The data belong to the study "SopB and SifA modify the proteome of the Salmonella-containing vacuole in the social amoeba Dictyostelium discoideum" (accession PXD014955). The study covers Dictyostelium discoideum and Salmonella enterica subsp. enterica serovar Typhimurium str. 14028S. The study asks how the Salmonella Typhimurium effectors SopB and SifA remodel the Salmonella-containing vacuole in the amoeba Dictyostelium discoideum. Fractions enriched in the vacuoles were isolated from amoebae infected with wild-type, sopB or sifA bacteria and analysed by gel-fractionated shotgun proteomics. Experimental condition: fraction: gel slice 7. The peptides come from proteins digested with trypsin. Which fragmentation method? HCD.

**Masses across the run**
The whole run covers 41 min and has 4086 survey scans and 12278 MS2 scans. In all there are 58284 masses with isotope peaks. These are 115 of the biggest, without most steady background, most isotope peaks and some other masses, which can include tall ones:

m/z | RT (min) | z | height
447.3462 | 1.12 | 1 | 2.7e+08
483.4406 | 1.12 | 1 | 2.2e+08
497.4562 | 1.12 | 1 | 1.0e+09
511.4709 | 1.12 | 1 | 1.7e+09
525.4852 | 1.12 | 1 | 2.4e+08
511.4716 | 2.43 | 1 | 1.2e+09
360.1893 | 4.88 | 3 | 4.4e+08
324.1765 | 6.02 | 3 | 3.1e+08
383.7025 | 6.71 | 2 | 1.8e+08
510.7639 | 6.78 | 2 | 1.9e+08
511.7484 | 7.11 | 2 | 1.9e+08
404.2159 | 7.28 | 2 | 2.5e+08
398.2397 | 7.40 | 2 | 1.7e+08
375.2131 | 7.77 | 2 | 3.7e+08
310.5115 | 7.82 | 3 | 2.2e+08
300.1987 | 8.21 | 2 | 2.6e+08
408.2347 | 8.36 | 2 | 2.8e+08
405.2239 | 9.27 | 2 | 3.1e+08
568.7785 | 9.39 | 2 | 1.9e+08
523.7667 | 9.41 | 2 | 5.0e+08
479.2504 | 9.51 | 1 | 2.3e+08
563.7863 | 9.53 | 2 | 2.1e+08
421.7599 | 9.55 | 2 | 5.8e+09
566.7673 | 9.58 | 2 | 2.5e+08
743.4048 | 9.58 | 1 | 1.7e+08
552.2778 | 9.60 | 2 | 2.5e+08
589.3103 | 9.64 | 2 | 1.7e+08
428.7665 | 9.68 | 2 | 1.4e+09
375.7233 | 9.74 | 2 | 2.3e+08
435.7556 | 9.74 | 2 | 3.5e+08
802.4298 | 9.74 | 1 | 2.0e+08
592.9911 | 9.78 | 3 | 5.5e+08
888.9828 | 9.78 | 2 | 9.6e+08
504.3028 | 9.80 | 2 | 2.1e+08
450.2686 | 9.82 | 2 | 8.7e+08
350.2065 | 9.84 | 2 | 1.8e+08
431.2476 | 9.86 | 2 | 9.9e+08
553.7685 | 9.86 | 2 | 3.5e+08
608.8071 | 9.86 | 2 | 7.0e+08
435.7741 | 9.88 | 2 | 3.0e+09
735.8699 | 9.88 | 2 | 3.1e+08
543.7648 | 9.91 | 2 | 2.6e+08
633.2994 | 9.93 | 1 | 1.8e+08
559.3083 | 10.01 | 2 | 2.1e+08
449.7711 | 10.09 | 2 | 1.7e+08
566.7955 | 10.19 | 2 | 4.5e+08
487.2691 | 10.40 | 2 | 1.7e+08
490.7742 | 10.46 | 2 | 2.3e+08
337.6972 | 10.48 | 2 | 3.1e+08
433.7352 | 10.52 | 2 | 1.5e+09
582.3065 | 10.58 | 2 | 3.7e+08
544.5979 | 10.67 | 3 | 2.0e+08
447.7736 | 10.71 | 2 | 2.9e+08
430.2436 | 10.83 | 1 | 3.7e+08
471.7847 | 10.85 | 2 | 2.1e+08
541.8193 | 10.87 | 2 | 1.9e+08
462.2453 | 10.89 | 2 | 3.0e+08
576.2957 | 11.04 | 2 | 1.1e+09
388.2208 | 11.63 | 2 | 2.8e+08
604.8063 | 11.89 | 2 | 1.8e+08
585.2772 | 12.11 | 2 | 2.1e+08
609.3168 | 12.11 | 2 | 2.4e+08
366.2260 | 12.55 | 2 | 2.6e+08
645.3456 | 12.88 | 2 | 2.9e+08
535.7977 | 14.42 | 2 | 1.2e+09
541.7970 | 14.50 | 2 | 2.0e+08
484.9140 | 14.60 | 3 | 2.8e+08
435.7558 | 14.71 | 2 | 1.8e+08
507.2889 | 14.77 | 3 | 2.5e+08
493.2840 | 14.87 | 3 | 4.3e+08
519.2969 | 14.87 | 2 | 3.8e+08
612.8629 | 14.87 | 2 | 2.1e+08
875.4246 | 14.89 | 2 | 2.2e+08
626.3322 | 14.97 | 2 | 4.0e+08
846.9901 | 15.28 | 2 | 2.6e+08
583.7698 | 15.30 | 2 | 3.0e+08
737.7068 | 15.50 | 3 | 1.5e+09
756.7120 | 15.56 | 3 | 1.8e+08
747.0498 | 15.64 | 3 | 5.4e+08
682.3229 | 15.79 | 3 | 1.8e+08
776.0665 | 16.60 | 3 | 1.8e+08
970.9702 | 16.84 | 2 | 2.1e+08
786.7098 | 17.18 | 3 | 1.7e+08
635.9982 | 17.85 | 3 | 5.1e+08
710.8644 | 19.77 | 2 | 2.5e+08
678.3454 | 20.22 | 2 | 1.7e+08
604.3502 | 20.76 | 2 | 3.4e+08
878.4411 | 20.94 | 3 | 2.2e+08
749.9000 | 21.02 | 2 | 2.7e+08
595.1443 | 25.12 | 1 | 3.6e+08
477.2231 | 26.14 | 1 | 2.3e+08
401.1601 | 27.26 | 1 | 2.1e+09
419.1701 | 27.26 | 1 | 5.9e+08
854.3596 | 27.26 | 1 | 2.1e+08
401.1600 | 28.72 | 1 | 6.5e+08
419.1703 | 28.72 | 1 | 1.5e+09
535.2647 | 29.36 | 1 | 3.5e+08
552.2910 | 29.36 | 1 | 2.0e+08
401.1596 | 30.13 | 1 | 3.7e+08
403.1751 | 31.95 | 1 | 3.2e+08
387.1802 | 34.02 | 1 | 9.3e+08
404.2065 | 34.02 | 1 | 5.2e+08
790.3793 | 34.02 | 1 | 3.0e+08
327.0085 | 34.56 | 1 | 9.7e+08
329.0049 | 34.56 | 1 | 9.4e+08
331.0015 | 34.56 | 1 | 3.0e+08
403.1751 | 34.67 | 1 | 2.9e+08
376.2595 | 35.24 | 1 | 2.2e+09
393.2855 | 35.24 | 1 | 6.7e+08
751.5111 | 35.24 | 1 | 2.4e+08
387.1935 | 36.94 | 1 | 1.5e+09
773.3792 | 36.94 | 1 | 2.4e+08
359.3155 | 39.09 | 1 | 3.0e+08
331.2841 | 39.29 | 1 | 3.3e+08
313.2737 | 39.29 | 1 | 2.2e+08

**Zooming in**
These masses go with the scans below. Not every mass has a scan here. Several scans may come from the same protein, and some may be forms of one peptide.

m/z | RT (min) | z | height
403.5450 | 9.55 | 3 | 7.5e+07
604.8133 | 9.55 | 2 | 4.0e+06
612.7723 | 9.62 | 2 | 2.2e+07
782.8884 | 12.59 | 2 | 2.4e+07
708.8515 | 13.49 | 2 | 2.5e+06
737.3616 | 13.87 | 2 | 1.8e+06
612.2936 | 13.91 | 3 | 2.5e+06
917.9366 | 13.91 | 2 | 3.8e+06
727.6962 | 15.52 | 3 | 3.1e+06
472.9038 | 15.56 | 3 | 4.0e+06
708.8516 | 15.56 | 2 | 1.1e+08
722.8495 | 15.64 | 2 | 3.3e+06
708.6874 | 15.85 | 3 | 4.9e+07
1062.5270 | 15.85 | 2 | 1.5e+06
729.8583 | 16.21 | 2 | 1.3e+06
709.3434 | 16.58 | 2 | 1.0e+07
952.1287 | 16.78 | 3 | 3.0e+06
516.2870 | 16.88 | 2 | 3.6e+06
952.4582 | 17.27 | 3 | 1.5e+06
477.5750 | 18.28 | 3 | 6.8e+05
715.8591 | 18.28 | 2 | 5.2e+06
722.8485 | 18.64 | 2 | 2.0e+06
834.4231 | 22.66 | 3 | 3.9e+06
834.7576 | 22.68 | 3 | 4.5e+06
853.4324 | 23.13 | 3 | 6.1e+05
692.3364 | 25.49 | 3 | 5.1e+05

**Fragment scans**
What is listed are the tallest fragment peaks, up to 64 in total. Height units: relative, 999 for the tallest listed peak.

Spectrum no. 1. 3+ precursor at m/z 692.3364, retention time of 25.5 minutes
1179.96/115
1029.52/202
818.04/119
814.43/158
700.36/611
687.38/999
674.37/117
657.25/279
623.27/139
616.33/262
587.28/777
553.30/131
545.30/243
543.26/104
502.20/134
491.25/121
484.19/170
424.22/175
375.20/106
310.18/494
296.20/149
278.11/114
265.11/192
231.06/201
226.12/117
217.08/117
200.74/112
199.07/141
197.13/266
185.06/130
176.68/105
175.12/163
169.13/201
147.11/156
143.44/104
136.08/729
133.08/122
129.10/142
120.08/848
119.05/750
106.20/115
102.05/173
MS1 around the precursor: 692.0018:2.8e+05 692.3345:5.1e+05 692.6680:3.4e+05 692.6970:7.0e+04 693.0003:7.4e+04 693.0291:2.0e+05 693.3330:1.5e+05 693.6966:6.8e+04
Best hit: DDNPVVYLESELLYNYK selected as M+1
ID confidence: 50%
Alternative assignments: DDN[+0.9840]PVVYLESELLYNYK [35%]
The extra dalton could be deamidation or an isotope peak.
From: Pyruvate dehydrogenase E1 component subunit beta, mitochondrial (pdhB, Q86HX0)
Marked peaks, assuming the first:
mz,ion
587.28,y4
136.08,imm(Y)
700.36,y5
310.18,y2
1029.52,y8
231.06,b2
424.22,y3
102.05,imm(E)
147.11,y1
296.20,internal PVV
129.10,y1-H2O
623.27,b6-NH3

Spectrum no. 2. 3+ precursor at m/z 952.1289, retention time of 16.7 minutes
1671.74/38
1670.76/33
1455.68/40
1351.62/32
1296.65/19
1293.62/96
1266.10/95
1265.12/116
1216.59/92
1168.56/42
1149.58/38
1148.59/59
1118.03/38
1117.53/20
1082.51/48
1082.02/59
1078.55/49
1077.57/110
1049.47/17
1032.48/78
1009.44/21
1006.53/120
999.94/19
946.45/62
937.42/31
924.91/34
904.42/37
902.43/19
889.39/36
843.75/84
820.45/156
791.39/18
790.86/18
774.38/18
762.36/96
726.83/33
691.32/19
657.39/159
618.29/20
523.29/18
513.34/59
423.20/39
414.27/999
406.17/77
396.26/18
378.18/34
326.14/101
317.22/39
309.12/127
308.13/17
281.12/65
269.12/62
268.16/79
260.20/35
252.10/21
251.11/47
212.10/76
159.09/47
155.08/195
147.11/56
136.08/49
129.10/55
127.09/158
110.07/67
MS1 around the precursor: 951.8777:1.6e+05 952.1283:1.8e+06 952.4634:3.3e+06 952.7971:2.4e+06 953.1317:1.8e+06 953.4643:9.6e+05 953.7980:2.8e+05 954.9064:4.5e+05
Best hit: GPNGPPTAVGAQHSQC[+57.0215]FAAWYGSVPGLK
ID confidence: 99%
Alternative assignments: none found
From: Pyruvate dehydrogenase E1 component subunit beta, mitochondrial (pdhB, Q86HX0)
Marked peaks:
mz,ion
414.27,y4
155.08,b2
657.39,y7
127.09,a2
820.45,y8
309.12,b4-NH3
1006.53,y9
1265.12,y24++
1077.57,y10
326.14,b4
1293.62,y25++
1216.59,y23++
268.16,internal PGL
1032.48,y19++
406.17,b5-NH3
212.10,internal PN
110.07,imm(H)
269.12,b3
946.45,p-NH3+++
513.34,y5
1082.02,y20++
1148.59,y11
147.11,y1
129.10,y1-H2O
136.08,imm(Y)
251.11,b3-H2O
159.09,imm(W)
423.20,b5
317.22,y3
1118.03,y21++ isotope
904.42,y16++
889.39,b18++
260.20,y2
252.10,b3-NH3
1009.44,b20-NH3++
1117.53,y21++
902.43,b11-NH3
396.26,y4-H2O
523.29,internal PPTAVG
774.38,b9-NH3
308.13,b4-H2O

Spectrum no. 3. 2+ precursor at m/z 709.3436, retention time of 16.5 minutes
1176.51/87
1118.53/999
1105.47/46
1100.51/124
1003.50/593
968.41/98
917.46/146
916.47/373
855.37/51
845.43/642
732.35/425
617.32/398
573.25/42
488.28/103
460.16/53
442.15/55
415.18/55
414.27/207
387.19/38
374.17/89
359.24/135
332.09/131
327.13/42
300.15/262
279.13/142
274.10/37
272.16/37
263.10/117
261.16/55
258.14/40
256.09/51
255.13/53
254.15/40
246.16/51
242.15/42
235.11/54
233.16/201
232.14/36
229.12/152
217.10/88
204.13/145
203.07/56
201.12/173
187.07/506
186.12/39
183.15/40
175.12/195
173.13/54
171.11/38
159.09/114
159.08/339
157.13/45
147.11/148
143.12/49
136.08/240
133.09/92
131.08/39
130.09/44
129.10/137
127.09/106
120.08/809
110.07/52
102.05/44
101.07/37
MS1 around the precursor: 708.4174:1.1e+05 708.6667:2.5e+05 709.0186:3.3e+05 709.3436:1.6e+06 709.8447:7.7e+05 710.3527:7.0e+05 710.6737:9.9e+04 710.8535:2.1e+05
Best hit: DAIN[+0.9840]SALDEELAR
ID confidence: 99%
Alternative assignments: none found
From: Pyruvate dehydrogenase E1 component subunit beta, mitochondrial (pdhB, Q86HX0)
Marked peaks:
mz,ion
1118.53,y10
845.43,y7
1003.50,y9
187.07,b2
732.35,y6
617.32,y5
916.47,y8
159.08,a2
300.15,b3
175.12,y1
201.12,internal IN[+0.9840]-CO
229.12,internal IN[+0.9840]
359.24,y3
488.28,y4
203.07,internal N[+0.9840]S
415.18,b4
246.16,y2
256.09,internal N[+0.9840]SA-H2O
102.05,imm(E)
573.25,b6
387.19,a4
274.10,internal N[+0.9840]SA
272.16,a3

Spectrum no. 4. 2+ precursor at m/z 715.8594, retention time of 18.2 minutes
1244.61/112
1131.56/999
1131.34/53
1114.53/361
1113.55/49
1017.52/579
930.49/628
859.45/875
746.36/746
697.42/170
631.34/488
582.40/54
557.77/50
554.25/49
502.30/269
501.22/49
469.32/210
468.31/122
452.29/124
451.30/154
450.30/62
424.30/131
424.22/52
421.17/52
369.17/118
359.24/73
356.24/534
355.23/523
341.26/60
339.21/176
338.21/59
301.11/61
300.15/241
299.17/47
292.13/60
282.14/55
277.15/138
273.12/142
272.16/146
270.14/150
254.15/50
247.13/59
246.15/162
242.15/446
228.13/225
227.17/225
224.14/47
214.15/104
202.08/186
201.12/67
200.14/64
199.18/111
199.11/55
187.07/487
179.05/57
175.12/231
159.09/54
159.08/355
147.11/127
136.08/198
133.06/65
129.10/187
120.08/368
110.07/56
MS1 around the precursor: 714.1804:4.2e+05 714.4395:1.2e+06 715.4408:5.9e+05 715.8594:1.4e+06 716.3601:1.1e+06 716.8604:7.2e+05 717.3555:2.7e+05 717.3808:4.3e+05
Against scan 3, the neutral mass is about 13.03 Da heavier. The peaks in common include that scan's b2, b3, y1, y2 and y3. Shifted by that mass: that scan's y10 to 1131.56.
Best hit: DAINSALDEE[+14.0157]LAR
ID confidence: 85%
Alternative assignments: none found
From: Pyruvate dehydrogenase E1 component subunit beta, mitochondrial (pdhB, Q86HX0)
Marked peaks:
mz,ion
1131.56,y10
859.45,y7
746.36,y6
930.49,y8
1017.52,y9
631.34,y5
187.07,b2
1114.53,y10-NH3
159.08,a2
502.30,y4
300.15,b3
175.12,y1
228.13,internal IN
202.08,internal NS
246.15,y2
272.16,a3
273.12,internal NSA
359.24,y3
200.14,internal IN-CO
282.14,b3-H2O
557.77,y10-NH3++
554.25,b6-H2O
1113.55,y10-H2O
501.22,b5
299.17,internal AIN

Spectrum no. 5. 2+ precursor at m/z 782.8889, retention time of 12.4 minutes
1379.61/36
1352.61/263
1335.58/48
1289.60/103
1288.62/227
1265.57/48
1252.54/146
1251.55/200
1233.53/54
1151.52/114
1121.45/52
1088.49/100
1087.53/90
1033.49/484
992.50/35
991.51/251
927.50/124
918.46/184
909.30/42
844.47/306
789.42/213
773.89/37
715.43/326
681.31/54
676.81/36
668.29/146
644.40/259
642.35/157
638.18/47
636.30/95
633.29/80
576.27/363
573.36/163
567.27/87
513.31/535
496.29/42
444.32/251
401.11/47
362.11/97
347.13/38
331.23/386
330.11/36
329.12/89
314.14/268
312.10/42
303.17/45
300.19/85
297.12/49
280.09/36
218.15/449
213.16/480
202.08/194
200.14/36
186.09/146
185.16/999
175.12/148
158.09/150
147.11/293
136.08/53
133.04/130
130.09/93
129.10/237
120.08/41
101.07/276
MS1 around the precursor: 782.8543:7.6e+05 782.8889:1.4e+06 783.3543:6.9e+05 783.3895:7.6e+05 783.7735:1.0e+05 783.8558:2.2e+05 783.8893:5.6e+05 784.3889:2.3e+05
Best hit: IVSNC[+57.0215]M[+15.9949]EAAEILAK
ID confidence: 99%
Alternative assignments: none found
From: Pyruvate dehydrogenase E1 component subunit beta, mitochondrial (pdhB, Q86HX0)
Marked peaks:
mz,ion
185.16,a2
213.16,b2
218.15,y2
331.23,y3
576.27,y10++
715.43,y7
844.47,y8
147.11,y1
1352.61,y12
644.40,y6
991.51,y9
444.32,y4
129.10,y1-H2O
1288.62,y12-CH4SO
202.08,internal SN
573.36,y5
668.29,y12-NH3++
133.04,imm(C(cam))
927.50,y9-CH4SO
362.11,internal SNC[+57.0215]
130.09,y1-NH3
567.27,y10-H2O++
300.19,b3
633.29,y11++
1121.45,b10
1335.58,y12-NH3
773.89,p-H2O++
676.81,y12++
200.14,y2-H2O

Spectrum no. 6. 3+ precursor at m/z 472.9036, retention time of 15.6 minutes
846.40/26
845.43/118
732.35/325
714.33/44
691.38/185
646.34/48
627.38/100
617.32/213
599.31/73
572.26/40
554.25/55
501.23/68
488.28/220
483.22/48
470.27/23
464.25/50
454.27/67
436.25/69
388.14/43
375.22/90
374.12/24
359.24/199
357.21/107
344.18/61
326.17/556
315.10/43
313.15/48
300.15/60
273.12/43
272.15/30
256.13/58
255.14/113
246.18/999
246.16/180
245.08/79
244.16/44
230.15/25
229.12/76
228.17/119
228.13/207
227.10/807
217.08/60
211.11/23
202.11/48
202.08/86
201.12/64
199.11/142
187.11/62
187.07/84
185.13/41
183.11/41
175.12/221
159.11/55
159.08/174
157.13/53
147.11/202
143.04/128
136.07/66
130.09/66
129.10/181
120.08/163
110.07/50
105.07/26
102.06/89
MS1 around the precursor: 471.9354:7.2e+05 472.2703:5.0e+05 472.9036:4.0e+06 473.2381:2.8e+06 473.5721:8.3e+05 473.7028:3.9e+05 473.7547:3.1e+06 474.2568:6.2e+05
Relative to scan 3, this peptide measures about 0.98 Da lighter. Recurring here: that scan's b3, y1, y2, y3, y4, y5, y6 and y7. Moved by the same mass: scan 3's b6 to 572.26.
Best hit: DAINSALDEELAR
ID confidence: 99%
Alternative assignments: none found
From: Pyruvate dehydrogenase E1 component subunit beta, mitochondrial (pdhB, Q86HX0)
Marked peaks:
mz,ion
732.35,y6
175.12,y1
488.28,y4
617.32,y5
359.24,y3
246.16,y2
159.08,a2
845.43,y7
102.06,imm(E)
187.07,b2
599.31,y5-H2O
501.23,b5
300.15,b3
554.25,b6-H2O
483.22,b5-H2O
714.33,y6-H2O
273.12,internal NSA
572.26,b6
374.12,internal DEE
470.27,y4-H2O

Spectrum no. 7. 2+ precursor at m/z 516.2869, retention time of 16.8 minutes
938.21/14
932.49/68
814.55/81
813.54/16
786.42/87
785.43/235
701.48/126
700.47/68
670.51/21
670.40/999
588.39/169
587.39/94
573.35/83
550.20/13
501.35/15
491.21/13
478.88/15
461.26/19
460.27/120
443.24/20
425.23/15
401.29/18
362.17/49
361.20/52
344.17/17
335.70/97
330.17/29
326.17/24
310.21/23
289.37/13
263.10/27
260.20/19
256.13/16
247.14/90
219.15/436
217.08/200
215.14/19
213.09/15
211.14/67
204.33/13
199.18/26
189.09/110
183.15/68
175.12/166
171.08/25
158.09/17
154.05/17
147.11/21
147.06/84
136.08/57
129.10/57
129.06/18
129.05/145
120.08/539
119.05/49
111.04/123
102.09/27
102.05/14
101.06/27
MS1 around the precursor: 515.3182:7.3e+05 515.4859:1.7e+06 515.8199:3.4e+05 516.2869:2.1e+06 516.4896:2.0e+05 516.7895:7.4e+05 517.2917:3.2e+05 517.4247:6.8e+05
Best hit: VFN[+0.9840]PIVWR
ID confidence: 99%
Alternative assignments: none found
From: Pyruvate dehydrogenase E1 component subunit beta, mitochondrial (pdhB, Q86HX0)
Marked peaks:
mz,ion
670.40,y5
120.08,imm(F)
219.15,a2
785.43,y6
175.12,y1
460.27,y3
335.70,y5++
247.14,b2
573.35,y4
183.15,internal PI-CO
932.49,y7
211.14,internal PI
361.20,y2
362.17,b3
263.10,internal FN[+0.9840]
326.17,internal N[+0.9840]PI
310.21,internal PIV
443.24,y3-NH3
158.09,y1-NH3
344.17,y2-NH3
213.09,internal N[+0.9840]P
425.23,internal N[+0.9840]PIV

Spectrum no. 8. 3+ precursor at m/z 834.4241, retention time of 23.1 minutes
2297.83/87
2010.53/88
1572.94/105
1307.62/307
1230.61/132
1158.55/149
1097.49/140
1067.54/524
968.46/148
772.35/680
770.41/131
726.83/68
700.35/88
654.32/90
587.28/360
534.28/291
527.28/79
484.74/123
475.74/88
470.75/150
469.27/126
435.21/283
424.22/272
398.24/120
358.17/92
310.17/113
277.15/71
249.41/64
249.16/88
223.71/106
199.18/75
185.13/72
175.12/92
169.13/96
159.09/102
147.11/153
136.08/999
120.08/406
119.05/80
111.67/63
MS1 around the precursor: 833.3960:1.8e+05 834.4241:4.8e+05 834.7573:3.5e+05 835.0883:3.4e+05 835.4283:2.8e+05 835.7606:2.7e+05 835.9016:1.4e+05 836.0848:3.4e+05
Best hit: SAIRDDNPVVYLESELLYNYK
ID confidence: 99%
Alternative assignments: none found
From: Pyruvate dehydrogenase E1 component subunit beta, mitochondrial (pdhB, Q86HX0)
Marked peaks:
mz,ion
136.08,imm(Y)
772.35,b7
1067.54,b10
587.28,y4
534.28,b10++
435.21,b8++
424.22,y3
147.11,y1
1158.55,y9
968.46,b9
1230.61,b11
484.74,b9++
310.17,y2
700.35,y5
249.16,internal YL-CO
475.74,b9-H2O++
185.13,internal AI
277.15,internal YL

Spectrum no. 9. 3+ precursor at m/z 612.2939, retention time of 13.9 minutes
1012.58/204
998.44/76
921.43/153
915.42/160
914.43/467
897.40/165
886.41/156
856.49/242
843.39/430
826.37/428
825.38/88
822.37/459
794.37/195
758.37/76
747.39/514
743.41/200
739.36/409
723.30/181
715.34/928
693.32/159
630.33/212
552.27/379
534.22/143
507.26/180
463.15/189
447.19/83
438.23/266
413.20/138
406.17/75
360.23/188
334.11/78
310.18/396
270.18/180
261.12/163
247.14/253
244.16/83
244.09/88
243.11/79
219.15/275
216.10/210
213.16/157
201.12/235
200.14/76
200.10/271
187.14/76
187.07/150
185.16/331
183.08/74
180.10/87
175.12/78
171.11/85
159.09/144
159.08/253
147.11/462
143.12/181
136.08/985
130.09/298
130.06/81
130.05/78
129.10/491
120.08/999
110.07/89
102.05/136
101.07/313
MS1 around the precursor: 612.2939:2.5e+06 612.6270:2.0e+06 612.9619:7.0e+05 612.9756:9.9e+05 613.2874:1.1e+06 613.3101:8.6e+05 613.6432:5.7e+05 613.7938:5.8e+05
Best hit: VFIM[+15.9949]GEEVAQYNGAYK
ID confidence: 99%
Alternative assignments: none found
From: Pyruvate dehydrogenase E1 component subunit beta, mitochondrial (pdhB, Q86HX0)
Marked peaks:
mz,ion
120.08,imm(F)
136.08,imm(Y)
715.34,y6
129.10,y1-H2O
914.43,y8
147.11,y1
822.37,b7
843.39,y7
826.37,y7-NH3
310.18,y2
552.27,y5
101.07,imm(Q)
130.09,y1-NH3
219.15,a2
200.10,internal AQ
438.23,y4
159.08,internal GE-CO
247.14,b2
794.37,a7
463.15,internal M[+15.9949]GEE
360.23,b3
143.12,internal VA-CO
507.26,b4
897.40,y8-NH3
261.12,internal IM[+15.9949]
693.32,b6
921.43,b8
187.07,internal GE
102.05,imm(E)
171.11,internal VA
447.19,internal IM[+15.9949]GE
243.11,internal NGA
334.11,internal M[+15.9949]GE
758.37,b7-CH4SO
406.17,internal QYN

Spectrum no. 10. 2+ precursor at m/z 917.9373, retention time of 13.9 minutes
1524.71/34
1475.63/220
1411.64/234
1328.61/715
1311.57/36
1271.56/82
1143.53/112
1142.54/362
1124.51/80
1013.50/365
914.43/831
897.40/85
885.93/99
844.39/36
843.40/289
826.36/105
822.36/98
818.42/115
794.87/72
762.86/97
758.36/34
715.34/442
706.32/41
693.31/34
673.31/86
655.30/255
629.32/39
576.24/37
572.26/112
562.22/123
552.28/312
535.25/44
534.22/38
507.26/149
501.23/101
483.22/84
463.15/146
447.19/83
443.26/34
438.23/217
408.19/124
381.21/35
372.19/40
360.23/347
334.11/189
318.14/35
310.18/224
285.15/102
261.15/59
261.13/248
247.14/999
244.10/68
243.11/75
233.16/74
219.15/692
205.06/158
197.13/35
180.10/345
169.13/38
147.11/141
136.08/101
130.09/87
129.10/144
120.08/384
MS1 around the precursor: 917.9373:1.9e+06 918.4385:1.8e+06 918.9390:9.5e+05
Same neutral mass as scan 9, at another charge and at about the same time. The peaks in common include that scan's b7, y1, y2, y4, y5, y6, y7 and y8.
Best hit: VFIM[+15.9949]GEEVAQYNGAYK
ID confidence: 99%
Alternative assignments: none found
From: Pyruvate dehydrogenase E1 component subunit beta, mitochondrial (pdhB, Q86HX0)
Marked peaks:
mz,ion
247.14,b2
914.43,y8
1328.61,y12
219.15,a2
715.34,y6
120.08,imm(F)
1013.50,y9
1142.54,y10
360.23,b3
552.28,y5
843.40,y7
261.13,internal IM[+15.9949]
1411.64,y13-CH4SO
310.18,y2
1475.63,y13
438.23,y4
334.11,internal M[+15.9949]GE
205.06,internal M[+15.9949]G
507.26,b4
463.15,internal M[+15.9949]GEE
129.10,y1-H2O
147.11,y1
408.19,internal FIM[+15.9949]
826.36,y7-NH3
136.08,imm(Y)
822.36,b7
130.09,y1-NH3
897.40,y8-NH3
447.19,internal IM[+15.9949]GE
243.11,internal NGA
794.87,y14++
535.25,y5-NH3
318.14,internal IM[+15.9949]G
381.21,y3
758.36,b7-CH4SO
443.26,b4-CH4SO

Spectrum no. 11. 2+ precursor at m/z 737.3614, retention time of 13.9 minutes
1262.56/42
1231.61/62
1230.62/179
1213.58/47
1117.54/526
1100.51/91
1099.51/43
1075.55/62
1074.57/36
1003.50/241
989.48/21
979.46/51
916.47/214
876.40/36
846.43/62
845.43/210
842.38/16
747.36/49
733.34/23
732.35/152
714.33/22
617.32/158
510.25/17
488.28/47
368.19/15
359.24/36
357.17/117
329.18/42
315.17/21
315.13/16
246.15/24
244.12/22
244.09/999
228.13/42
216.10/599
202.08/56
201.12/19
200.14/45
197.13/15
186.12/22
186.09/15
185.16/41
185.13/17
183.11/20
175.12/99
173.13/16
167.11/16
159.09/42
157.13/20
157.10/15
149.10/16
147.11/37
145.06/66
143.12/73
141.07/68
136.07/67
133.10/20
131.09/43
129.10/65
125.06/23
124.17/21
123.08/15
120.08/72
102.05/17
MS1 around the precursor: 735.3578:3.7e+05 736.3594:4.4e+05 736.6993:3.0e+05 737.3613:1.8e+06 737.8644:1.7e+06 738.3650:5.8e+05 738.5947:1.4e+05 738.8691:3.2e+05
Best hit: [+57.0215]-DAINSALDEELAR
ID confidence: 40%
Alternative assignments: D[+57.0215]AINSALDEELAR [30%]
Same sequence; the site is what is uncertain.
From: Pyruvate dehydrogenase E1 component subunit beta, mitochondrial (pdhB, Q86HX0), if the peptide is right
Marked peaks, assuming the first:
mz,ion
244.09,b2
216.10,a2
1117.54,y10
1003.50,y9
916.47,y8
845.43,y7
1230.62,y11
617.32,y5
732.35,y6
357.17,b3
175.12,y1
1100.51,y10-NH3
145.06,a1
202.08,internal NS
488.28,y4
200.14,internal IN-CO
228.13,internal IN
329.18,a3
359.24,y3
246.15,y2
315.17,internal INS
157.13,internal AI-CO
185.13,internal AI
102.05,imm(E)

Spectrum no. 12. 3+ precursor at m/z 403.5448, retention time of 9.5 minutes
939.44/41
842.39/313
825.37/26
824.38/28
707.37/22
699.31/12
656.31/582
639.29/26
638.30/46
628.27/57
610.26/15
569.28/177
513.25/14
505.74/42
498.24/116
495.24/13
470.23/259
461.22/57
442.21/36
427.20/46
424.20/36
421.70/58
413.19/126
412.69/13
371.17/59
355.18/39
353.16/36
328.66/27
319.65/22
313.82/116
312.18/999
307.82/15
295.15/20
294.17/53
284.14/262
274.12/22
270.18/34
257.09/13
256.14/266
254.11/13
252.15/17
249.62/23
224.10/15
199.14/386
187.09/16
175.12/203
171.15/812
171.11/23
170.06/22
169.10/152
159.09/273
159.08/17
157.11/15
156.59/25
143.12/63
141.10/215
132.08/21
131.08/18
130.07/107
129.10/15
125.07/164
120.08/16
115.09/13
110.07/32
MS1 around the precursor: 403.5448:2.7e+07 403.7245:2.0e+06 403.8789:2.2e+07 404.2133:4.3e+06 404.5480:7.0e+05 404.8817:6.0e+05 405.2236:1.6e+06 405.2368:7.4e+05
Best hit: VVAPWSAADHR
ID confidence: 99%
Alternative assignments: none found
From: Pyruvate dehydrogenase E1 component subunit beta, mitochondrial (pdhB, Q86HX0)
Marked peaks:
mz,ion
312.18,y2
171.15,a2
656.31,y6
199.14,b2
842.39,y7
159.09,imm(W)
256.14,internal PW-CO
284.14,internal PW
470.23,y8++
141.10,internal AP-CO
175.12,y1
569.28,y5
169.10,internal AP
413.19,y7-NH3++
313.82,y8+++
498.24,y4
143.12,internal VA-CO
371.17,internal PWS
421.70,y7++
461.22,y8-H2O++
628.27,internal PWSAAD
294.17,y2-H2O
427.20,y3
638.30,y6-H2O
505.74,y9++
939.44,y8
355.18,internal APW
442.21,internal APWS
353.16,internal PWS-H2O
270.18,b3
110.07,imm(H)
824.38,y7-H2O
328.66,y6++
639.29,y6-NH3
156.59,y2++
171.11,internal VA
249.62,y4++
274.12,internal WS
319.65,y6-H2O++
295.15,y2-NH3
131.08,internal SA-CO
159.08,internal SA
157.11,y1-H2O
513.25,internal PWSAA
412.69,y7-H2O++

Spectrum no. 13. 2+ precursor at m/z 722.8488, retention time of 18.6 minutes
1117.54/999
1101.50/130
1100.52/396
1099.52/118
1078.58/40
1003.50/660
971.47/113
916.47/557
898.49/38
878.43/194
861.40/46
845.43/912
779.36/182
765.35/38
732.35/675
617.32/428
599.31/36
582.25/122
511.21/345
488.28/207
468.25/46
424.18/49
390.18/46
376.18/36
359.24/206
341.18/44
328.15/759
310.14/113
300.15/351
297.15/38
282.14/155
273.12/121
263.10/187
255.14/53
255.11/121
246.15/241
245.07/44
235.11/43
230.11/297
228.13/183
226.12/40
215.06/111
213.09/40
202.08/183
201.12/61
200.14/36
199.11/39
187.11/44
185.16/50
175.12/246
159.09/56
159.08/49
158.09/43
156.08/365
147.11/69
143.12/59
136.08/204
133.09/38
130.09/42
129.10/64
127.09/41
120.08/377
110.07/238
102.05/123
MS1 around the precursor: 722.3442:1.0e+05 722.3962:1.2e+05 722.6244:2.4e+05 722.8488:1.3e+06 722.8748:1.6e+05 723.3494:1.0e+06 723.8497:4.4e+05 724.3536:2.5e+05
Against scan 6, the neutral mass is about 27.99 Da heavier. Shared peaks include that scan's y1, y2, y3, y4, y5, y6 and y7. Shifted by that mass: that scan's b2 to 215.06, b3 to 328.15.
Best hit: [+27.9949]-DAINSALDEELAR
ID confidence: 80%
Alternative assignments: none found
From: Pyruvate dehydrogenase E1 component subunit beta, mitochondrial (pdhB, Q86HX0), if the peptide is right
Marked peaks:
mz,ion
1117.54,y10
845.43,y7
328.15,b3
732.35,y6
1003.50,y9
916.47,y8
617.32,y5
1100.52,y10-NH3
300.15,a3
511.21,b5-H2O
175.12,y1
246.15,y2
488.28,y4
359.24,y3
202.08,internal NS
228.13,internal IN
102.05,imm(E)
582.25,b6-H2O
255.11,internal NSA-H2O
273.12,internal NSA
1099.52,y10-H2O
310.14,b3-H2O
215.06,b2
424.18,b4-H2O
159.08,internal SA
245.07,internal DE
158.09,y1-NH3
200.14,internal IN-CO
599.31,y5-H2O

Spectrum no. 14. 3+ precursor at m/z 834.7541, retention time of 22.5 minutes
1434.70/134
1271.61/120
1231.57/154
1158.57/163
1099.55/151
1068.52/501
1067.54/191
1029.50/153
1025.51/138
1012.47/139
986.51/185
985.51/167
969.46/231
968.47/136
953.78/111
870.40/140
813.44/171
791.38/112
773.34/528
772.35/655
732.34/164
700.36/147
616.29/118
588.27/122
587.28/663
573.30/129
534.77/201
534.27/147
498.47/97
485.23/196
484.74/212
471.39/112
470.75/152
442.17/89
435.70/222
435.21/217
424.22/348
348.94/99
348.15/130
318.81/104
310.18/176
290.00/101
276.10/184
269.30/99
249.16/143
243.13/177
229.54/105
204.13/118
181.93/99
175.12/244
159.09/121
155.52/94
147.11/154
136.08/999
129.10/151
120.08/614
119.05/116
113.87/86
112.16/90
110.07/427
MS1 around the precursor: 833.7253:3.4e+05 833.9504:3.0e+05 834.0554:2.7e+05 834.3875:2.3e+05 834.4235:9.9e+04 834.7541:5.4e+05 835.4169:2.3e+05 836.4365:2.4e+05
Relative to scan 8, the neutral mass is about 0.99 Da heavier. Recurring here: that scan's y1, y2, y3, y4, y5 and y9. Shifted by that mass, divided by the ion's charge: scan 8's b7 to 773.34, b8++ to 435.70, b9 to 969.46, b9++ to 485.23, b10 to 1068.52.
Best hit: SAIRDDN[+0.9840]PVVYLESELLYNYK
ID confidence: 85%
Alternative assignments: none found
From: Pyruvate dehydrogenase E1 component subunit beta, mitochondrial (pdhB, Q86HX0)
Marked peaks:
mz,ion
136.08,imm(Y)
587.28,y4
772.35,b14-NH3++
773.34,b7
1068.52,b10
424.22,y3
969.46,b9
435.70,b8++
534.77,b10++
485.23,b9++
243.13,internal LE
310.18,y2
813.44,y6
1158.57,y9
1231.57,b11
147.11,y1
129.10,y1-H2O
700.36,y5
870.40,b8
1434.70,y11

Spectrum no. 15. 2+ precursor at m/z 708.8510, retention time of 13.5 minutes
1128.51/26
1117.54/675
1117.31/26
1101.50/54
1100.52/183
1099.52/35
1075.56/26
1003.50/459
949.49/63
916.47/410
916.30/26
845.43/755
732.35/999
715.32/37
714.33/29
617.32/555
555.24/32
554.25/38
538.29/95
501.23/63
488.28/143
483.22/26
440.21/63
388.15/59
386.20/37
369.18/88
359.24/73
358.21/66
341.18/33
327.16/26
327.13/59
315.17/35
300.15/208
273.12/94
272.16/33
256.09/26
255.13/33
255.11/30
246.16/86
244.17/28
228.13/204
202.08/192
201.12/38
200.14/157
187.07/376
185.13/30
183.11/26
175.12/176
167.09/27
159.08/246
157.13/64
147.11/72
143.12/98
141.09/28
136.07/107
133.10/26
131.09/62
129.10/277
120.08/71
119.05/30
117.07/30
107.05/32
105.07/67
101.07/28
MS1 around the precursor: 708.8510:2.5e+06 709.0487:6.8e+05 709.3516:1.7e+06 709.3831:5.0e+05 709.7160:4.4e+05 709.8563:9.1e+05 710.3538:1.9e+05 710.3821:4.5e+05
The same neutral mass as scan 6, at another charge, but 2 min earlier. Shared peaks include scan 6's b5, y1, y2, y3, y4, y5, y6 and y7.
Best hit: DAINSALDEELAR
ID confidence: 99%
Alternative assignments: none found
From: Pyruvate dehydrogenase E1 component subunit beta, mitochondrial (pdhB, Q86HX0)
Marked peaks:
mz,ion
732.35,y6
845.43,y7
1117.54,y10
617.32,y5
1003.50,y9
916.47,y8
187.07,b2
159.08,a2
300.15,b3
228.13,internal IN
202.08,internal NS
1100.52,y10-NH3
175.12,y1
200.14,internal IN-CO
488.28,y4
273.12,internal NSA
246.16,y2
359.24,y3
157.13,internal AI-CO
501.23,b5
554.25,b6-H2O
386.20,internal AINS
715.32,y6-NH3
1099.52,y10-H2O
315.17,internal INS
272.16,a3
555.24,b6-NH3
185.13,internal AI
255.11,internal NSA-H2O
714.33,y6-H2O
483.22,b5-H2O

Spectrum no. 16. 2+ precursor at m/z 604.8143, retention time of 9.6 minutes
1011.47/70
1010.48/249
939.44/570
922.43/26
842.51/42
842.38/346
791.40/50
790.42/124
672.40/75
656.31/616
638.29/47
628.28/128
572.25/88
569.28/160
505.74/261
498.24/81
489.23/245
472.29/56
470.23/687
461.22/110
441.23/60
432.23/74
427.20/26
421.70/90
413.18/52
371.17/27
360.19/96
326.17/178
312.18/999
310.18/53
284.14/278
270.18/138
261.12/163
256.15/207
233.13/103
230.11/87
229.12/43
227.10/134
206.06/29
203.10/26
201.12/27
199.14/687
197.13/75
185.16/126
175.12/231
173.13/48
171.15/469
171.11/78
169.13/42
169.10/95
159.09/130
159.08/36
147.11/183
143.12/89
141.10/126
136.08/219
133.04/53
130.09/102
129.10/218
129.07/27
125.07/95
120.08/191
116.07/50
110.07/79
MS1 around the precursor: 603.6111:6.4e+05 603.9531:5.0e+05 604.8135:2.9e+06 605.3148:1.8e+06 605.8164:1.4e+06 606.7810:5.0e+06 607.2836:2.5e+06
Same neutral mass as scan 12, at another charge and at about the same time. The peaks in common include scan 12's y4, y5, y6, y7, y7++, y8, y8++ and y9++.
Best hit: VVAPWSAADHR
ID confidence: 99%
Alternative assignments: none found
From: Pyruvate dehydrogenase E1 component subunit beta, mitochondrial (pdhB, Q86HX0)
Marked peaks:
mz,ion
312.18,y2
199.14,b2
470.23,y8++
656.31,y6
939.44,y8
171.15,a2
842.38,y7
284.14,internal PW
505.74,y9++
1010.48,y9
175.12,y1
256.15,internal PW-CO
569.28,y5
270.18,b3
159.09,imm(W)
141.10,internal AP-CO
461.22,y8-H2O++
169.10,internal AP
421.70,y7++
143.12,internal VA-CO
230.11,internal SAA
498.24,y4
110.07,imm(H)
171.11,internal VA
413.18,y7-NH3++
159.08,internal SA
371.17,internal PWS
427.20,y3

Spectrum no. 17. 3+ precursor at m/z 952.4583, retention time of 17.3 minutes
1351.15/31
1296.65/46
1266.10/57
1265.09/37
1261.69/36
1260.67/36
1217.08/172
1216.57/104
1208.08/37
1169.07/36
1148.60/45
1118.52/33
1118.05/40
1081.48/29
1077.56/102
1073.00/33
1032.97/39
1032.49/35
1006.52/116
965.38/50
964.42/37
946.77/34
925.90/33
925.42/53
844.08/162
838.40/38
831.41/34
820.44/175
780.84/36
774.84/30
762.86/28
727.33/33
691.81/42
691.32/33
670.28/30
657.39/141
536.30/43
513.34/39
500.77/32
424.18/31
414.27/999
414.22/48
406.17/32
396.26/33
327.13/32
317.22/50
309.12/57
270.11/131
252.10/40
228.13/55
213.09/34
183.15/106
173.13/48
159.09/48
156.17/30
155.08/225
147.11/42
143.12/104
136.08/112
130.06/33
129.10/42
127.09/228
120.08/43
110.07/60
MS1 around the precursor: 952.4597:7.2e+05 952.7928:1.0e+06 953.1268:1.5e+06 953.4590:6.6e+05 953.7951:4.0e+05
Relative to scan 2, this peptide measures about 0.99 Da heavier. Shared peaks include scan 2's y7, y8, y9, y10, y11, y19++, y23++ and y24++. Shifted by that mass: scan 2's b3 to 270.11, b4 to 327.13, b5 to 424.18.
Best hit: GPN[+0.9840]GPPTAVGAQHSQC[+57.0215]FAAWYGSVPGLK
ID confidence: 99%
Alternative assignments: none found
From: Pyruvate dehydrogenase E1 component subunit beta, mitochondrial (pdhB, Q86HX0)
Marked peaks:
mz,ion
414.27,y4
127.09,a2
155.08,b2
820.44,y8
1217.08,y23++ isotope
657.39,y7
270.11,b3
1006.52,y9
136.08,imm(Y)
1216.57,y23++
1077.56,y10
110.07,imm(H)
309.12,b4-H2O
228.13,internal AVG
925.42,b19++
317.22,y3
159.09,imm(W)
1148.60,y11
120.08,imm(F)
129.10,y1-H2O
147.11,y1
252.10,b3-H2O
513.34,y5
1265.09,y24++
1208.08,y23-NH3++
780.84,b16++
1032.49,y19++
946.77,p-NH3+++
831.41,b10-H2O
213.09,internal PN[+0.9840]
1073.00,y20-H2O++
406.17,b5-H2O
327.13,b4
424.18,b5
1351.15,y26++

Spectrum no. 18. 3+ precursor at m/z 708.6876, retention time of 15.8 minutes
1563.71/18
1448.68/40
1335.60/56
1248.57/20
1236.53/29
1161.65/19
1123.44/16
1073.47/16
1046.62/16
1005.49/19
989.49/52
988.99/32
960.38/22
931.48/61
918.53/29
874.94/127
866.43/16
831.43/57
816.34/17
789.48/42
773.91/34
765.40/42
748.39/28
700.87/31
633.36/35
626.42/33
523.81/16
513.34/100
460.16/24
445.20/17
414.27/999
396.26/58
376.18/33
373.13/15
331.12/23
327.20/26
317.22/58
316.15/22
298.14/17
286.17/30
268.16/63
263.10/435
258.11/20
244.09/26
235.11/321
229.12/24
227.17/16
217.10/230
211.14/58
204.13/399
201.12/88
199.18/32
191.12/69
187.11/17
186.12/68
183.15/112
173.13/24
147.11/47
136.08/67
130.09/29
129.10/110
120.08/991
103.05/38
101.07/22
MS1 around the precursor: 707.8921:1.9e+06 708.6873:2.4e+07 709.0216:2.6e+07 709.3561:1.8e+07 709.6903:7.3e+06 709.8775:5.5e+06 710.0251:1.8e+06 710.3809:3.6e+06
Best hit: FDLSDQEQDKEYLVPIGK
ID confidence: 99%
Alternative assignments: none found
From: Pyruvate dehydrogenase E1 component subunit beta, mitochondrial (pdhB, Q86HX0)
Marked peaks:
mz,ion
414.27,y4
120.08,imm(F)
263.10,b2
204.13,y2
235.11,a2
874.94,y15++
183.15,internal PI-CO
129.10,y1-H2O
513.34,y5
201.12,internal LS
186.12,y2-H2O
136.08,imm(Y)
268.16,internal PIG
931.48,y16++
211.14,internal PI
317.22,y3
396.26,y4-H2O
831.43,y14++
989.49,y17++ isotope
147.11,y1
765.40,y13-NH3++
789.48,y7
773.91,y13++
626.42,y6
376.18,b3
988.99,y17++
700.87,y12-H2O++
918.53,y8
130.09,y1-NH3
244.09,internal DQ
229.12,internal DL
173.13,internal LS-CO
460.16,internal SDQE
331.12,internal SDQ
101.07,imm(Q)
316.15,internal DLS
258.11,internal QE
1161.65,y10
298.14,internal DLS-H2O
187.11,y2-NH3
445.20,b4-H2O
1046.62,y9
523.81,y9++
866.43,y15-NH3++
373.13,internal DQE

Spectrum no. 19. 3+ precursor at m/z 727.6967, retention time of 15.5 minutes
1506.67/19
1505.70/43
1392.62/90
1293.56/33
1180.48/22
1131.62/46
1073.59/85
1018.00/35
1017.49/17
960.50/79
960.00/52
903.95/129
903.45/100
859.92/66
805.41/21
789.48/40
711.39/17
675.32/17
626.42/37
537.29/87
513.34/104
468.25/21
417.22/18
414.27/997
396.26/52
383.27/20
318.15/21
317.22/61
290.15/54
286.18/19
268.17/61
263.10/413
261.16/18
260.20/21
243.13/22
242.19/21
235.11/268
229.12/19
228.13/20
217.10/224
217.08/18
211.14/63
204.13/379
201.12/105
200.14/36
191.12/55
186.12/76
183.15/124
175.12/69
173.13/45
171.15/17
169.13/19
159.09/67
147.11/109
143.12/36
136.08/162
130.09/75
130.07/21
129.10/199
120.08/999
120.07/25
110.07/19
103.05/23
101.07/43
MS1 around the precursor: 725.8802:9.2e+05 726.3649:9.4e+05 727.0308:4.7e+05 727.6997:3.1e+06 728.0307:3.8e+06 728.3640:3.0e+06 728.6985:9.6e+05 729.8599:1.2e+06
Best hit: FDLSDQEQDKE[+57.0215]YLVPIGK
ID confidence: 20%
Alternative assignments: FDLSD[+57.0215]QEQDKEYLVPIGK [15%]; FDLSDQEQD[+57.0215]KEYLVPIGK [15%]; FDLSDQE[+57.0215]QDKEYLVPIGK [15%]
Same sequence; the site is what is uncertain.
From: Pyruvate dehydrogenase E1 component subunit beta, mitochondrial (pdhB, Q86HX0), if the peptide is right
Marked peaks, assuming the first:
mz,ion
120.08,imm(F)
414.27,y4
263.10,b2
204.13,y2
235.11,a2
129.10,y1-H2O
136.08,imm(Y)
903.95,y15++ isotope
183.15,internal PI-CO
147.11,y1
201.12,internal LS
513.34,y5
903.45,y15++
960.50,y16++ isotope
186.12,y2-H2O
130.09,y1-NH3
859.92,y14++
211.14,internal PI
317.22,y3
268.17,internal PIG
960.00,y16++
396.26,y4-H2O
173.13,internal LS-CO
101.07,imm(Q)
789.48,y7
626.42,y6
1018.00,b17++
229.12,internal DL

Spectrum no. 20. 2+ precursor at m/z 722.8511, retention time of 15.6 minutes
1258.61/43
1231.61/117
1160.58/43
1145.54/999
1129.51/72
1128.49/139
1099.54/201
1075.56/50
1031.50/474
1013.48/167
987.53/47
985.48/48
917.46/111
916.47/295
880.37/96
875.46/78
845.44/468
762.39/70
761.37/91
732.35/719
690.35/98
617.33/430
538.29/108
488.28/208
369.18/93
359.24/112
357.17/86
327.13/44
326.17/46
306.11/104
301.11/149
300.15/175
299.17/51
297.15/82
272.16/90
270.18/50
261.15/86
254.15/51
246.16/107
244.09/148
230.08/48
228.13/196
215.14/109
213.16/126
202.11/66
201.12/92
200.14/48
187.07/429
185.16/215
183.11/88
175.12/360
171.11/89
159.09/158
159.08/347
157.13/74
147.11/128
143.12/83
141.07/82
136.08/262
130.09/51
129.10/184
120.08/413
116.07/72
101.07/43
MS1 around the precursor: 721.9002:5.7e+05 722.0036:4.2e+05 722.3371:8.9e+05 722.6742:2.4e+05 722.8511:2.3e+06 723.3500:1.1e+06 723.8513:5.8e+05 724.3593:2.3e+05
Relative to scan 6, the neutral mass is about 28.00 Da heavier. The peaks in common include scan 6's b3, y1, y2, y3, y4, y5, y6 and y7.
Best hit: DAINS[+27.9949]ALDEELAR
ID confidence: 90%
Alternative assignments: none found
From: Pyruvate dehydrogenase E1 component subunit beta, mitochondrial (pdhB, Q86HX0)
Marked peaks:
mz,ion
1145.54,y10
732.35,y6
1031.50,y9
845.44,y7
617.33,y5
187.07,b2
175.12,y1
159.08,a2
916.47,y8
488.28,y4
228.13,internal IN
300.15,b3
1013.48,y9-H2O
301.11,internal NS[+27.9949]A
359.24,y3
246.16,y2
272.16,a3
299.17,internal AIN
200.14,internal IN-CO
230.08,internal NS[+27.9949]
1258.61,y11

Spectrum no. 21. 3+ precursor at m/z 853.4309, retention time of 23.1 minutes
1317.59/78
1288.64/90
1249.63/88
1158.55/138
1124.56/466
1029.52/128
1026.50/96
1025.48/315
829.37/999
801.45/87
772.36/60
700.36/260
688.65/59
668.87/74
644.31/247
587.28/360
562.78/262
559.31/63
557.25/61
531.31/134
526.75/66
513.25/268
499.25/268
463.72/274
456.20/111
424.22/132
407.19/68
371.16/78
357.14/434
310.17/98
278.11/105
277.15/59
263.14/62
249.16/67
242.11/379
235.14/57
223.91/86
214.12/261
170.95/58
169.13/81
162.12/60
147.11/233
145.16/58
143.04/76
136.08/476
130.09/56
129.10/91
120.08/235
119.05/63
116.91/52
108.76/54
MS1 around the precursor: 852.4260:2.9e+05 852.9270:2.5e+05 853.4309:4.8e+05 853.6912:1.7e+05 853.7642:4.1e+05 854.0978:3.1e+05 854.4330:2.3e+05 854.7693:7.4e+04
Best hit: SAIRDD[+57.0215]NPVVYLESELLYNYK
ID confidence: 25%
Alternative assignments: SAIRD[+57.0215]DNPVVYLESELLYNYK [25%]; [+57.0215]-SAIRDDNPVVYLESELLYNYK [20%]
Same sequence; the site is what is uncertain.
From: Pyruvate dehydrogenase E1 component subunit beta, mitochondrial (pdhB, Q86HX0), if the peptide is right
Marked peaks, assuming the first:
mz,ion
829.37,b7
136.08,imm(Y)
1124.56,b10
587.28,y4
463.72,b8++
513.25,b9++
562.78,b10++
700.36,y5
644.31,b11++
147.11,y1
1158.55,y9
424.22,y3
1029.52,y8
278.11,internal YN
310.17,y2
129.10,y1-H2O
407.19,y3-NH3
249.16,internal YL-CO
263.14,b5-H2O++
277.15,internal YL
130.09,y1-NH3

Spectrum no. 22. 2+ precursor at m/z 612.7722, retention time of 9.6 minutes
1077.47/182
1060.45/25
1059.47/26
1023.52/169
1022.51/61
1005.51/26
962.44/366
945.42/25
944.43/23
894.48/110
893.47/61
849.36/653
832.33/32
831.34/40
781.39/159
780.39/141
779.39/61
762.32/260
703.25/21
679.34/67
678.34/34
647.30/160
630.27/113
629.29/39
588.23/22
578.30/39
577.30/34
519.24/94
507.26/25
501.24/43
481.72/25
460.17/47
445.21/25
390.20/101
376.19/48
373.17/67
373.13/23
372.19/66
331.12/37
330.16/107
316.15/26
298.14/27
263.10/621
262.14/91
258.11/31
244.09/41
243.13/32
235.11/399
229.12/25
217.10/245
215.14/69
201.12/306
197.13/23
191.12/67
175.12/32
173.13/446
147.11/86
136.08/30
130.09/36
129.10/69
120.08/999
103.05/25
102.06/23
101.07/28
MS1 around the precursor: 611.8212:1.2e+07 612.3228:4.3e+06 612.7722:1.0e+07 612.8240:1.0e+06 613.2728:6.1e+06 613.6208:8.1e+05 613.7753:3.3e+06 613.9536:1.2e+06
Relative to scan 18, this peptide measures about 899.51 Da lighter. Shared peaks include that scan's b2, b3 and y1. Moved by the same mass, divided by the ion's charge: scan 18's y10 to 262.14 (y2 here), y16++ to 481.72 (y8++ here).
Best hit: FDLSDQEQDK
ID confidence: 99%
Alternative assignments: none found
From: Pyruvate dehydrogenase E1 component subunit beta, mitochondrial (pdhB, Q86HX0)
Marked peaks:
mz,ion
120.08,imm(F)
849.36,y7
263.10,b2
173.13,internal LS-CO
235.11,a2
962.44,y8
201.12,internal LS
762.32,y6
1077.47,y9
647.30,y5
630.27,y5-NH3
390.20,y3
519.24,y4
262.14,y2
147.11,y1
129.10,y1-H2O
373.17,y3-NH3
372.19,y3-H2O
376.19,b3
460.17,internal SDQE
244.09,internal DQ
831.34,y7-H2O
629.29,y5-H2O
331.12,internal SDQ
130.09,y1-NH3
832.33,y7-NH3
258.11,internal QE
101.07,imm(Q)
298.14,internal DLS-H2O
316.15,internal DLS
1059.47,y9-H2O
229.12,internal DL
445.21,b4-H2O
1060.45,y9-NH3
945.42,y8-NH3
481.72,y8++
373.13,internal DQE
102.06,imm(E)
944.43,y8-H2O

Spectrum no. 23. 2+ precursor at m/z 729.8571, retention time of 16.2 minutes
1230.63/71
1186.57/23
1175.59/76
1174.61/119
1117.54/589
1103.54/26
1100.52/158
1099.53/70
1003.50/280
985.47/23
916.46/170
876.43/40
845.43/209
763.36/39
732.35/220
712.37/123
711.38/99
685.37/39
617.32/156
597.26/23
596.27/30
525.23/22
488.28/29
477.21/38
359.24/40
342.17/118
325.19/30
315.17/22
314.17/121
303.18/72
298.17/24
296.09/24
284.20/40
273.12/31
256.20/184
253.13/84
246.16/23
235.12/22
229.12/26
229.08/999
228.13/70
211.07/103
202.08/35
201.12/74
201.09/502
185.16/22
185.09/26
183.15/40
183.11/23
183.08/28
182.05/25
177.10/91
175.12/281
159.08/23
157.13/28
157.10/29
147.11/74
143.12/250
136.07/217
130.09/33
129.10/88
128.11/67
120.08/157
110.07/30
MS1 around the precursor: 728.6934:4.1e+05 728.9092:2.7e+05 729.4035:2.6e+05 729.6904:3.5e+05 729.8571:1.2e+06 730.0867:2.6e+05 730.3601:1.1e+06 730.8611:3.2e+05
Compared with scan 6, the neutral mass is about 42.01 Da heavier. Recurring here: that scan's y1, y2, y3, y4, y5, y6 and y7. Moved by the same mass: scan 6's b2 to 229.08, b3 to 342.17.
Best hit: [+42.0106]-DAINSALDEELAR
ID confidence: 75%
Alternative assignments: none found
From: Pyruvate dehydrogenase E1 component subunit beta, mitochondrial (pdhB, Q86HX0), if the peptide is right
Marked peaks:
mz,ion
229.08,b2
1117.54,y10
201.09,a2
175.12,y1
1003.50,y9
732.35,y6
845.43,y7
916.46,y8
1100.52,y10-NH3
617.32,y5
314.17,a3
342.17,b3
211.07,b2-H2O
201.12,internal LD-CO
1230.63,y11
228.13,internal IN
1099.53,y10-H2O
359.24,y3
202.08,internal NS
273.12,internal NSA
596.27,b6-H2O
488.28,y4
229.12,internal LD
246.16,y2
159.08,internal SA
525.23,b5-H2O

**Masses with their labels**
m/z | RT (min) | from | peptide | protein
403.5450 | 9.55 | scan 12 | VVAPWSAADHR | pdhB
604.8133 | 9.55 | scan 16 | VVAPWSAADHR | pdhB
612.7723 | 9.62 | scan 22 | FDLSDQEQDK | pdhB
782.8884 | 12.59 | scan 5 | IVSNC[+57.0215]M[+15.9949]EAAEILAK | pdhB
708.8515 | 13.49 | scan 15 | DAINSALDEELAR | pdhB
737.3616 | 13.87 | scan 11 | [+57.0215]-DAINSALDEELAR (only a guess) | pdhB, if the peptide is right
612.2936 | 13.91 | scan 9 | VFIM[+15.9949]GEEVAQYNGAYK | pdhB
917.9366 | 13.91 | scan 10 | VFIM[+15.9949]GEEVAQYNGAYK | pdhB
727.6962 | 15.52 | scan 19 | FDLSDQEQDKE[+57.0215]YLVPIGK (only a guess) | pdhB, if the peptide is right
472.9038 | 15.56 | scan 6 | DAINSALDEELAR | pdhB
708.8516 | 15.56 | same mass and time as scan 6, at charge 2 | DAINSALDEELAR | pdhB
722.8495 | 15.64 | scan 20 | DAINS[+27.9949]ALDEELAR | pdhB
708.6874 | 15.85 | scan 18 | FDLSDQEQDKEYLVPIGK | pdhB
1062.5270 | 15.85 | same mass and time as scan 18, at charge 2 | FDLSDQEQDKEYLVPIGK | pdhB
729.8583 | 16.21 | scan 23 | [+42.0106]-DAINSALDEELAR (uncertain) | pdhB, if the peptide is right
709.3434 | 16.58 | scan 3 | DAIN[+0.9840]SALDEELAR | pdhB
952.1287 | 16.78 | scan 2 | GPNGPPTAVGAQHSQC[+57.0215]FAAWYGSVPGLK | pdhB
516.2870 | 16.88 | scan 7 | VFN[+0.9840]PIVWR | pdhB
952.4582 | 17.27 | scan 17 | GPN[+0.9840]GPPTAVGAQHSQC[+57.0215]FAAWYGSVPGLK | pdhB
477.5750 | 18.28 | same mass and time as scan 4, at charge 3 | DAINSALDEE[+14.0157]LAR | pdhB
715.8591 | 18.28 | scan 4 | DAINSALDEE[+14.0157]LAR | pdhB
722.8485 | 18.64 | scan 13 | [+27.9949]-DAINSALDEELAR (uncertain) | pdhB, if the peptide is right
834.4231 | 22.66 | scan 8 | SAIRDDNPVVYLESELLYNYK | pdhB
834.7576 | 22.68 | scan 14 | SAIRDDN[+0.9840]PVVYLESELLYNYK | pdhB
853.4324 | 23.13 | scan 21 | SAIRDD[+57.0215]NPVVYLESELLYNYK (only a guess) | pdhB, if the peptide is right
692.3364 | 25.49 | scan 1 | DDNPVVYLESELLYNYK selected as M+1 (uncertain) | pdhB

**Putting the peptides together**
- Scans 1, 2, 3, 4, 5, 6, 7, 8, 9, 10, 12, 14, 15, 16, 17, 18, 20 and 22: 10 peptides of Pyruvate dehydrogenase E1 component subunit beta, mitochondrial (pdhB, Q86HX0). These scans cover residues 33-45, 49-64, 134-180, 185-223 and 241-254 of its 356 residues. Scans 11, 13, 19, 21 and 23 may belong here too.